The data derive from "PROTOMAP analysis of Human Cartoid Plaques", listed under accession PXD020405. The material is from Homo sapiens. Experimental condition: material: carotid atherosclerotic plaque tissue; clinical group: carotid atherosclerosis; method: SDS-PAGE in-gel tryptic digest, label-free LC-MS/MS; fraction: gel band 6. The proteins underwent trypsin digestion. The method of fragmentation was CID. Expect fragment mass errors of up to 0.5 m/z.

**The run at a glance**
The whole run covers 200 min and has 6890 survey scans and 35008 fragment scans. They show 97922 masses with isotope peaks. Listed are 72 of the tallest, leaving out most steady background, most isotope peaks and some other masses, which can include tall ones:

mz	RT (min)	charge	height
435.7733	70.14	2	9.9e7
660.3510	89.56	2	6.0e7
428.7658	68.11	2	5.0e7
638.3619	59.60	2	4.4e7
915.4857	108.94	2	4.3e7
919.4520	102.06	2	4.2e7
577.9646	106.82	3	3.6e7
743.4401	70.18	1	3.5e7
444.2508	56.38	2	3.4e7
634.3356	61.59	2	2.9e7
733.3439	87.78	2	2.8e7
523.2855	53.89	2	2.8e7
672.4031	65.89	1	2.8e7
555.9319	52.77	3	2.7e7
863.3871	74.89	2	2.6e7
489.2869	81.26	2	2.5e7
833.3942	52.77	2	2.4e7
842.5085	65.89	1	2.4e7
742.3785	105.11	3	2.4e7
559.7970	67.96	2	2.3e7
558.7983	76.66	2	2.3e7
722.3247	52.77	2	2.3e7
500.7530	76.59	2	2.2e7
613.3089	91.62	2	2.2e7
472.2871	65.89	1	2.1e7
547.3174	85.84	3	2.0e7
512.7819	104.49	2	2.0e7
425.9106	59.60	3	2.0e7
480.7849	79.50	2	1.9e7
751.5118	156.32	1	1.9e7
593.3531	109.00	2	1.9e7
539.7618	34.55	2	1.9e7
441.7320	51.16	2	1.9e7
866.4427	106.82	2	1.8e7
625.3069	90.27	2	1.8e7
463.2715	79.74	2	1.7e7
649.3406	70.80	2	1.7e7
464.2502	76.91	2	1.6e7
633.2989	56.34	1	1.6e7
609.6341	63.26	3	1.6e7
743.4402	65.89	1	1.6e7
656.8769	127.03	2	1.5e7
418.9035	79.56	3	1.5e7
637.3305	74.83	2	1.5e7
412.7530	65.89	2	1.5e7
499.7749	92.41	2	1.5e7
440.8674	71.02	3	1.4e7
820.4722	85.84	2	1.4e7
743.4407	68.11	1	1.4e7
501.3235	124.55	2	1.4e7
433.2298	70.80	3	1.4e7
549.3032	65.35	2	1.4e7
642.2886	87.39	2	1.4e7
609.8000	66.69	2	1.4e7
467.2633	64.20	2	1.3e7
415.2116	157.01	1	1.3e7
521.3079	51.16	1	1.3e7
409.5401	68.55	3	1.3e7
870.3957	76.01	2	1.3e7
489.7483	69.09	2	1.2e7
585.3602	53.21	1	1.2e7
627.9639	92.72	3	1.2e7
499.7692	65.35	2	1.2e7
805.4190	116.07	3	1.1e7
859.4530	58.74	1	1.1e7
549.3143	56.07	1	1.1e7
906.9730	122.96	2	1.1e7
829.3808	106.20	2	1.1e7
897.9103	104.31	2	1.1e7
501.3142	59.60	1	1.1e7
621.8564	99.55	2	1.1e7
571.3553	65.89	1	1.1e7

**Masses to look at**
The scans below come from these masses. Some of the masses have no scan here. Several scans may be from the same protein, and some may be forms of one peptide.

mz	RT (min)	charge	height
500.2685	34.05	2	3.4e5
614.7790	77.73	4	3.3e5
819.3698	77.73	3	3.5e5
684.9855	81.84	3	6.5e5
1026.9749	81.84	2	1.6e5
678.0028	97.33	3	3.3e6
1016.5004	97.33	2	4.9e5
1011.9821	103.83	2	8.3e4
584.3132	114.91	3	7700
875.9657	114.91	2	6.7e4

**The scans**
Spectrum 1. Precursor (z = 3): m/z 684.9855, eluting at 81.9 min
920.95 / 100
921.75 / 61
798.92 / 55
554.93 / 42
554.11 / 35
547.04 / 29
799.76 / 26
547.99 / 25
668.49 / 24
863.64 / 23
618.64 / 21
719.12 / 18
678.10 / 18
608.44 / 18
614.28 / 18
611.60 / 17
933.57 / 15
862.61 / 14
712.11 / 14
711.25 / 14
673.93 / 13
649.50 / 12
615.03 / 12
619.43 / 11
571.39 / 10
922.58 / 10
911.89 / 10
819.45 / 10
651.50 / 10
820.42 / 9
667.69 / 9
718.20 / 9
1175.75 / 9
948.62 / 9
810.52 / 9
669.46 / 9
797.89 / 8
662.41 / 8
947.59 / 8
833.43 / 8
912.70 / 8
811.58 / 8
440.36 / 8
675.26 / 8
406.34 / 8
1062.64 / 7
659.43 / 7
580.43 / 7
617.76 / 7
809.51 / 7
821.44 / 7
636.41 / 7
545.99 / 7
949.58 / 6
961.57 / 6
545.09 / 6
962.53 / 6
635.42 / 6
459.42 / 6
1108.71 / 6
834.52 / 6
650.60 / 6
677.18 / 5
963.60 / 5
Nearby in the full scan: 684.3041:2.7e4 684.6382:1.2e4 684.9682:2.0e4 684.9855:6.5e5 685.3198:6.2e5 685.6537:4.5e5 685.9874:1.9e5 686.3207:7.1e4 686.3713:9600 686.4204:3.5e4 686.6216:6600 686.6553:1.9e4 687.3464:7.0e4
Candidates, best first:
* DVDEC[Carbamidomethyl]SLKPSIC[Carbamidomethyl]GTAVC[Propionamide]K (65%)
Interpreted peaks:
649.50: y6
809.51: y7
554.11: y10++
617.76: y11++
718.20: y13++
797.89: y14++
862.61: y15++
819.45: b7
947.59: b8
650.60: y6 isotope

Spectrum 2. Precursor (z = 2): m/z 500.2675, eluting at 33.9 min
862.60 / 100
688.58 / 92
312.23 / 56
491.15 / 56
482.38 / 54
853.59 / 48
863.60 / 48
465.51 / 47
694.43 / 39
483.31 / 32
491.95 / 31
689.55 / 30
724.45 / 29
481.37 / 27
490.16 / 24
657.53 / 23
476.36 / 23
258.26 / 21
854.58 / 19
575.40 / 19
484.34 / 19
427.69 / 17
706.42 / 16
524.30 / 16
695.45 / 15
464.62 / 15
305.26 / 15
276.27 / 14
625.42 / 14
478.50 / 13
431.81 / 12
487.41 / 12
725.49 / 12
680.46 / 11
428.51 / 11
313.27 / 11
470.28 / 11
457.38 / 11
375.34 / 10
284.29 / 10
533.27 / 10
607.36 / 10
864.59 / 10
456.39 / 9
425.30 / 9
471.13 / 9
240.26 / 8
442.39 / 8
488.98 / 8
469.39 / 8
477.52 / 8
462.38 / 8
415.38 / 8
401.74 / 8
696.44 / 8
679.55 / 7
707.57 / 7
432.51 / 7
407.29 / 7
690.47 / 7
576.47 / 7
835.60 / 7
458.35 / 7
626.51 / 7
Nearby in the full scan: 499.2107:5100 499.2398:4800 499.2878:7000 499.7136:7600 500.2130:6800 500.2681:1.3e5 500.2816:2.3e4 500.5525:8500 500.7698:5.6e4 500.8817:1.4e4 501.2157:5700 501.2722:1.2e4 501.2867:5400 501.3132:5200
Candidates, best first:
* HC[Propionamide]LVTVEK (90%)
Interpreted peaks:
276.27: y2
375.34: y3
476.36: y4
575.40: y5
688.58: y6
862.60: y7
431.81: y7++
312.23: b2
425.30: b3
524.30: b4
625.42: b5
724.45: b6
853.59: b7
258.26: y2-H2O
407.29: b3-H2O
607.36: b5-H2O
706.42: b6-H2O
835.60: b7-H2O
284.29: a2
491.15: precursor-H2O++
477.52: y4 isotope
576.47: y5 isotope
626.51: b5 isotope
689.55: y6 isotope
707.57: b6-H2O isotope
725.49: b6 isotope
854.58: b7 isotope
863.60: y7 isotope

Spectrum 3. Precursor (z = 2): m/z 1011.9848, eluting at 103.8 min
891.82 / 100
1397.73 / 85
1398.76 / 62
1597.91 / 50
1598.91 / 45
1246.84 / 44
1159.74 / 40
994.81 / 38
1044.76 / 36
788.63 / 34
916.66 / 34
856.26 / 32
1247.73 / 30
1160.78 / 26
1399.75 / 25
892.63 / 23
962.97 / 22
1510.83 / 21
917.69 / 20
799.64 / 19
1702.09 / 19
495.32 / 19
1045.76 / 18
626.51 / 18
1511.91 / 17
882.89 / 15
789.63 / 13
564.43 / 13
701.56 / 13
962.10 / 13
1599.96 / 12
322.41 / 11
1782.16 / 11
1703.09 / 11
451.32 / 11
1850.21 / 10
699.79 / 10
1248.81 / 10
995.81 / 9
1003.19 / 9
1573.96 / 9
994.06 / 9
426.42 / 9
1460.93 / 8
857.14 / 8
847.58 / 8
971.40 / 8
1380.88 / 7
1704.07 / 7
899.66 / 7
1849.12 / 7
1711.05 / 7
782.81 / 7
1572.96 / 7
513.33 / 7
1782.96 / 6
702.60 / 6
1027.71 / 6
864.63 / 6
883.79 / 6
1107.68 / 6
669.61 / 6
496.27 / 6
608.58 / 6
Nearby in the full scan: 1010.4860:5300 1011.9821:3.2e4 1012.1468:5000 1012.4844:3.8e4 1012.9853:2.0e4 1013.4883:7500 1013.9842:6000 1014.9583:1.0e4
Candidates, best first:
* IQALSLC[Trioxidation]SDQQSHLEFR (90%)
Interpreted peaks:
322.41: y2
451.32: y3
564.43: y4
701.56: y5
788.63: y6
916.66: y7
1044.76: y8
1159.74: y9
1246.84: y10
1397.73: y11
699.79: y11++
1510.83: y12
1597.91: y13
799.64: y13++
1711.05: y14
856.26: y14++
1782.16: y15
891.82: y15++
426.42: b4
626.51: b6
864.63: b8
1107.68: b10
1572.96: b14
1702.09: b15
1849.12: b16
899.66: y7-NH3
1027.71: y8-NH3
1380.88: y11-NH3
608.58: b6-H2O
847.58: b8-NH3
1003.19: precursor-H2O++
702.60: y5 isotope
789.63: y6 isotope
917.69: y7 isotope
1045.76: y8 isotope
1160.78: y9 isotope
1247.73: y10 isotope
1398.76: y11 isotope
1511.91: y12 isotope
1598.91: y13 isotope
1703.09: b15 isotope
1782.96: y15 isotope

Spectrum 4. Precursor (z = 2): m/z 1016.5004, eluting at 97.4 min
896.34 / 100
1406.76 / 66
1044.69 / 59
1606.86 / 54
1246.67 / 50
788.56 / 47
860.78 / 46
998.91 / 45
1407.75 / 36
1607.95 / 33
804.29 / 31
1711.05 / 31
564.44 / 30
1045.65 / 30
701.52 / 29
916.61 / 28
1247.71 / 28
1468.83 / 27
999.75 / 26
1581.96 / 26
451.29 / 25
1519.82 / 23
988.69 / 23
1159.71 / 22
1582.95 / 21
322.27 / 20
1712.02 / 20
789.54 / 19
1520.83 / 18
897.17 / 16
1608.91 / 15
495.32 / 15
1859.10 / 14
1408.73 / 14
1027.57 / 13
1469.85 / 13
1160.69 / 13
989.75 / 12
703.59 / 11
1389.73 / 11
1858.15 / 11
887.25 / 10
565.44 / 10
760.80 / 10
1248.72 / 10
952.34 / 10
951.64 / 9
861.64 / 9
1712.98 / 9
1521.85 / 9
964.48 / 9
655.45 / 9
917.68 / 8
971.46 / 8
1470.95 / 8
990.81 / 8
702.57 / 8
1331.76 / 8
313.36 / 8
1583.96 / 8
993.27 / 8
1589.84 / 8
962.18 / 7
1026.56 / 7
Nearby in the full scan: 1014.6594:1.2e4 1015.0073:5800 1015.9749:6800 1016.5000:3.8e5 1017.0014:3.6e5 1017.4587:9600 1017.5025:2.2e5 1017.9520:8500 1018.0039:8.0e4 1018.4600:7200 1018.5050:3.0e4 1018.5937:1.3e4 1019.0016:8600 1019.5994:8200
Against scan 3, the neutral mass is about 9.03 Da heavier. The peaks in common include that scan's y3, y4, y5, y6, y7, y8, y9 and y10. Shifted by that mass: that scan's b14 to 1581.96, b15 to 1711.05, b16 to 1858.15, y11 to 1406.76, y12 to 1519.82.
Candidates, best first:
* IQALSLC[Carbamidomethyl]SDQQSHLEFR (99%)
Interpreted peaks:
322.27: y2
451.29: y3
564.44: y4
701.52: y5
788.56: y6
916.61: y7
1044.69: y8
1159.71: y9
1246.67: y10
1406.76: y11
1519.82: y12
760.80: y12++
1606.86: y13
804.29: y13++
860.78: y14++
896.34: y15++
313.36: b3
988.69: b9
1331.76: b12
1468.83: b13
1581.96: b14
1711.05: b15
1858.15: b16
1026.56: y8-H2O
1027.57: y8-NH3
1389.73: y11-NH3
1589.84: y13-NH3
887.25: y15-H2O++
495.32: b5-H2O
565.44: y4 isotope
702.57: y5 isotope
789.54: y6 isotope
917.68: y7 isotope
989.75: b9 isotope
1045.65: y8 isotope
1160.69: y9 isotope
1247.71: y10 isotope
1407.75: y11 isotope
1469.85: b13 isotope
1520.83: y12 isotope
1582.95: b14 isotope
1607.95: y13 isotope
1712.02: b15 isotope
1859.10: b16 isotope

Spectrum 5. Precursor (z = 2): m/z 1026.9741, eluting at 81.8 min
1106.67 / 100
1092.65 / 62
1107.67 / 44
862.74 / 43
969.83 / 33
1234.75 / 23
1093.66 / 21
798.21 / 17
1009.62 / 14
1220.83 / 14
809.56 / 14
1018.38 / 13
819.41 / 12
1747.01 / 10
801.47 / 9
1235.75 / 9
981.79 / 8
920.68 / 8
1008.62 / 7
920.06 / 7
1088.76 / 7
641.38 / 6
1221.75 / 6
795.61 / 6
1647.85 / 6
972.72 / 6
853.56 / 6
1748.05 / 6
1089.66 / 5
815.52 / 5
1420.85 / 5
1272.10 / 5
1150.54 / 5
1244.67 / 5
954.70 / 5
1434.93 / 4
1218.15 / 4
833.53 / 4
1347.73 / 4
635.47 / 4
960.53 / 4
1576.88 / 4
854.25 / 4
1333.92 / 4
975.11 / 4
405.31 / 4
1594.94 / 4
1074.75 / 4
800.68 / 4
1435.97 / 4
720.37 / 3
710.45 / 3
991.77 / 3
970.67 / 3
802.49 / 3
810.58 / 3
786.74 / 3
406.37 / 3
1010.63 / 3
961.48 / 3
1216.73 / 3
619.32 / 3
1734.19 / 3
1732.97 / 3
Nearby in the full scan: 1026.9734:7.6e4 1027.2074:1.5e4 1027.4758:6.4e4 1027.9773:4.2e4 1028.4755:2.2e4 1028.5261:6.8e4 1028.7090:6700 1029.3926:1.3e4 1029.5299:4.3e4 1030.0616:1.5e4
Candidates, best first:
* DVDEC[Carbamidomethyl]SLKPSIC[Propionamide]GTAVC[Carbamidomethyl]K (90%)
Interpreted peaks:
406.37: y3
635.47: y6
809.56: y7
1009.62: y9
1106.67: y10
1234.75: y11
1347.73: y12
1434.93: y13
1594.94: y14
798.21: y14++
862.74: y15++
920.06: y16++
969.83: y17++
619.32: b5
819.41: b7
1244.67: b11
1647.85: b15
1747.01: b16
1088.76: y10-H2O
801.47: b7-H2O
1018.38: precursor-H2O++
802.49: b7-H2O isotope
810.58: y7 isotope
1010.63: y9 isotope
1107.67: y10 isotope
1235.75: y11 isotope
1435.97: y13 isotope
1748.05: b16 isotope

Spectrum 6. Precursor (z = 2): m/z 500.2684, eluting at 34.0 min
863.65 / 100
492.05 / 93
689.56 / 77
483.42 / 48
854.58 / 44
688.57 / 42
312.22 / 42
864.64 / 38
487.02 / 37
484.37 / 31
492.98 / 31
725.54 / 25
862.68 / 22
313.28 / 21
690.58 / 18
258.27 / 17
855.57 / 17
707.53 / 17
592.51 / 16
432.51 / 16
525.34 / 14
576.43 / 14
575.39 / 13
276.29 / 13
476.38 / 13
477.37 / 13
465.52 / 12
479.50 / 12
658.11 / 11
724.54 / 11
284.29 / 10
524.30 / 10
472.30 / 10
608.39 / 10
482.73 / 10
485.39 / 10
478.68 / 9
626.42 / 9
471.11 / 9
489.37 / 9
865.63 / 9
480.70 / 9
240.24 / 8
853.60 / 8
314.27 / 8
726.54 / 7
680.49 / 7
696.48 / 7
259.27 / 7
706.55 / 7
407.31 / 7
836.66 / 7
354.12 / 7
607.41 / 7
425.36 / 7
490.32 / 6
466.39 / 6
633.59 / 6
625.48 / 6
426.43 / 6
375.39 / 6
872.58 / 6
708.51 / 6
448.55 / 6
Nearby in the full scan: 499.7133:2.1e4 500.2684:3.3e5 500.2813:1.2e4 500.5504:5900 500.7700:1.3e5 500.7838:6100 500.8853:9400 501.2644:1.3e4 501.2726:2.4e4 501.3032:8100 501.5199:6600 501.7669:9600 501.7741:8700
The same precursor as scan 2 and at about the same time. Shared peaks include that scan's b6, b7, y2, y3, y4, y5, y6 and y7.
Candidates, best first:
* HC[Propionamide]LVTVEK (90%)
Interpreted peaks:
276.29: y2
375.39: y3
476.38: y4
575.39: y5
688.57: y6
862.68: y7
312.22: b2
425.36: b3
524.30: b4
625.48: b5
724.54: b6
853.60: b7
258.27: y2-H2O
407.31: b3-H2O
607.41: b5-H2O
706.55: b6-H2O
284.29: a2
696.48: a6

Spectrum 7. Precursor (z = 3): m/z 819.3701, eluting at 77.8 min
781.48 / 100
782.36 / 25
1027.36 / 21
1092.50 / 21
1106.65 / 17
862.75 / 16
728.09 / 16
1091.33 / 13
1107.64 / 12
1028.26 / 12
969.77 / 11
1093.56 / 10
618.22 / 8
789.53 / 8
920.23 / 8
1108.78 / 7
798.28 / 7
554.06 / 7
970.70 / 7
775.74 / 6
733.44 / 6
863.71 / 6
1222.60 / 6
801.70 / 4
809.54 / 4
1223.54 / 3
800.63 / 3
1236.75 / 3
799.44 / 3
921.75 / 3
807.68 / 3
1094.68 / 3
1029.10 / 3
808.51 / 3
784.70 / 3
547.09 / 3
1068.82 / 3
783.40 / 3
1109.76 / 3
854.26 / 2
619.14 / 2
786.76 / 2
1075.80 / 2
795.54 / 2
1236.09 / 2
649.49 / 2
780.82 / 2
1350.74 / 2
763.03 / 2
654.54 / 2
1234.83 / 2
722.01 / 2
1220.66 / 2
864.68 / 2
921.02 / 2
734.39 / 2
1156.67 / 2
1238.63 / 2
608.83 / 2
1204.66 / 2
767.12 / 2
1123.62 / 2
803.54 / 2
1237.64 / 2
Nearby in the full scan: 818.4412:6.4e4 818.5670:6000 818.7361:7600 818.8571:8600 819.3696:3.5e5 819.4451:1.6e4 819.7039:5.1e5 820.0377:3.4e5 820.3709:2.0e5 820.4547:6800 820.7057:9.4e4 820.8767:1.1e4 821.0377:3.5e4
Compared with scan 5, this peptide measures about 403.15 Da heavier. Shared peaks include that scan's y7, y10, y11, y15++, y16++ and y17++. Moved by the same mass: that scan's b7 to 1222.60 (b10 here).
Candidates, best first:
* DC[Carbamidomethyl]KDVDEC[Carbamidomethyl]SLKPSIC[Carbamidomethyl]GTAVC[Propionamide]K (70%)
Interpreted peaks:
649.49: y6
809.54: y7
1106.65: y10
554.06: y10++
1234.83: y11
618.22: y11++
862.75: y15++
920.23: y16++
969.77: y17++
1027.36: y18++
1091.33: y19++
728.09: y19+++
781.48: y20+++
733.44: b6
1222.60: b10
1350.74: b11
1068.82: b19++
1092.50: b9-NH3
734.39: b6 isotope
1093.56: b9-NH3 isotope
1107.64: y10 isotope
1223.54: b10 isotope

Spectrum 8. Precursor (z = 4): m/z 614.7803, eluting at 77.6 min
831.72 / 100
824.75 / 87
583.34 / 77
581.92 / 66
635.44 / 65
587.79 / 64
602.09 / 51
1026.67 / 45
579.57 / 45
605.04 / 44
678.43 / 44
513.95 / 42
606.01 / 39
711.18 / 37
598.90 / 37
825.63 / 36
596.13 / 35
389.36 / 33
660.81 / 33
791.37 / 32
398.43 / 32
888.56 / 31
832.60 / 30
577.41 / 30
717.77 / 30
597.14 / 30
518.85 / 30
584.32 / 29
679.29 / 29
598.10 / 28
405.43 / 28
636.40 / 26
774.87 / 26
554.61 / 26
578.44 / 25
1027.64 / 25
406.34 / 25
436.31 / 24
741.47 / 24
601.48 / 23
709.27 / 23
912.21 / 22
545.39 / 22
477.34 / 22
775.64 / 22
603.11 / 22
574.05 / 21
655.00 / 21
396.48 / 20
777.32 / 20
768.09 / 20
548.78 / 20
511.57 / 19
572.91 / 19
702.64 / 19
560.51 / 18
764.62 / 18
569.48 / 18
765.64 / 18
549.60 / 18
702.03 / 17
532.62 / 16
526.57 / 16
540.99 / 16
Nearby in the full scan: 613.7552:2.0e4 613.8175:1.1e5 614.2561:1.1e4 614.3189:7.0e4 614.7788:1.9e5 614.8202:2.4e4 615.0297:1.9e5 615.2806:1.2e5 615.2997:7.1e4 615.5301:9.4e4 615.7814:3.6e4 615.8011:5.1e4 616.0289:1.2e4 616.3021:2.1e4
Candidates, best first:
* DC[Carbamidomethyl]KD[Methyl]VDEC[Carbamidomethyl]SLKPSIC[Carbamidomethyl]GTAVC[Carbamidomethyl]K (20%)
* D[Methyl]C[Carbamidomethyl]KDVDEC[Carbamidomethyl]SLKPSIC[Carbamidomethyl]GTAVC[Carbamidomethyl]K (15%)
* DC[Carbamidomethyl]KDVDE[Methyl]C[Carbamidomethyl]SLKPSIC[Carbamidomethyl]GTAVC[Carbamidomethyl]K (15%)
* DC[Carbamidomethyl]KDVD[Methyl]EC[Carbamidomethyl]SLKPSIC[Carbamidomethyl]GTAVC[Carbamidomethyl]K (15%)
Interpreted peaks for the first candidate:
477.34: y4
635.44: y6
711.18: y13++
791.37: y14++
518.85: b8++
774.87: b13++
831.72: b14++
660.81: b17+++
777.32: y7-H2O
636.40: y6 isotope

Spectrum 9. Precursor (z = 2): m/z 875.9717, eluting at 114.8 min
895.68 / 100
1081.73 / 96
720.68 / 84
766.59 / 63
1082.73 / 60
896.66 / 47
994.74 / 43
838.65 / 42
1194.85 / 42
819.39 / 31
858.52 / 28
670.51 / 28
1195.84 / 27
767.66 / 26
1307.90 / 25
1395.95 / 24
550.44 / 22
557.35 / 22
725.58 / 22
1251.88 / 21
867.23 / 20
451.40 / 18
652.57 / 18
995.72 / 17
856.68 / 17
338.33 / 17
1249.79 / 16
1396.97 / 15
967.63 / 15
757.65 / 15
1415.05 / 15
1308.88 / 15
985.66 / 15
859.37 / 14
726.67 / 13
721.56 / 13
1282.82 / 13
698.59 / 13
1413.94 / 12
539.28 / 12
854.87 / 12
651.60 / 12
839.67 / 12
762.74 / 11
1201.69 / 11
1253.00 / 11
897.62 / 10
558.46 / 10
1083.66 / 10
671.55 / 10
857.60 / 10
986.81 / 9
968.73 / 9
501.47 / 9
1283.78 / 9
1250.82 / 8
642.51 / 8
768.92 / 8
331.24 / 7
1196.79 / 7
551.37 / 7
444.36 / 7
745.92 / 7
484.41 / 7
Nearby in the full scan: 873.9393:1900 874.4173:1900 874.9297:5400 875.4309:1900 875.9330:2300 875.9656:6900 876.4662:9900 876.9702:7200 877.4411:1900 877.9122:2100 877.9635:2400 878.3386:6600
Candidates, best first:
* SQDILLSVEN[Deamidated]TVIYR (90%)
Interpreted peaks:
338.33: y2
451.40: y3
550.44: y4
651.60: y5
766.59: y6
895.68: y7
994.74: y8
1081.73: y9
1194.85: y10
1307.90: y11
331.24: b3
444.36: b4
557.35: b5
670.51: b6
757.65: b7
856.68: b8
985.66: b9
1201.69: b11
1413.94: b13
652.57: b6-H2O
838.65: b8-H2O
967.63: b9-H2O
1282.82: b12-H2O
1395.95: b13-H2O
642.51: a6
867.23: precursor-H2O++
551.37: y4 isotope
558.46: b5 isotope
671.55: b6 isotope
767.66: y6 isotope
839.67: b8-H2O isotope
857.60: b8 isotope
896.66: y7 isotope
968.73: b9-H2O isotope
986.81: b9 isotope
995.72: y8 isotope
1082.73: y9 isotope
1195.84: y10 isotope
1308.88: y11 isotope
1396.97: b13-H2O isotope

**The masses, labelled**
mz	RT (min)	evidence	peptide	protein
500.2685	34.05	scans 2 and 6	HC[Propionamide]LVTVEK	PROS1
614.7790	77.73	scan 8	DC[Carbamidomethyl]KD[Methyl]VDEC[Carbamidomethyl]SLKPSIC[Carbamidomethyl]GTAVC[Carbamidomethyl]K (only a guess)	PROS1, if the peptide is right
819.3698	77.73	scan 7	DC[Carbamidomethyl]KDVDEC[Carbamidomethyl]SLKPSIC[Carbamidomethyl]GTAVC[Propionamide]K (uncertain)	PROS1, if the peptide is right
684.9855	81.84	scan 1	DVDEC[Carbamidomethyl]SLKPSIC[Carbamidomethyl]GTAVC[Propionamide]K (uncertain)	PROS1, if the peptide is right
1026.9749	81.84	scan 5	DVDEC[Carbamidomethyl]SLKPSIC[Propionamide]GTAVC[Carbamidomethyl]K	PROS1
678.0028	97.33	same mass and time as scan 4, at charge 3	IQALSLC[Carbamidomethyl]SDQQSHLEFR	PROS1
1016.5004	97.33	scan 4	IQALSLC[Carbamidomethyl]SDQQSHLEFR	PROS1
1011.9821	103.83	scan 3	IQALSLC[Trioxidation]SDQQSHLEFR	PROS1
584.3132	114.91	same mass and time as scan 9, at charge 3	SQDILLSVEN[Deamidated]TVIYR	PROS1
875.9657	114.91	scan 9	SQDILLSVEN[Deamidated]TVIYR	PROS1

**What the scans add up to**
- Scans 2, 3, 4, 5, 6 and 9: 4 peptides of Vitamin K-dependent protein S (PROS1, P07225). These scans cover residues 201-218, 474-481 and 547-578 of its 676 residues. Scans 1, 7 and 8 may belong here too.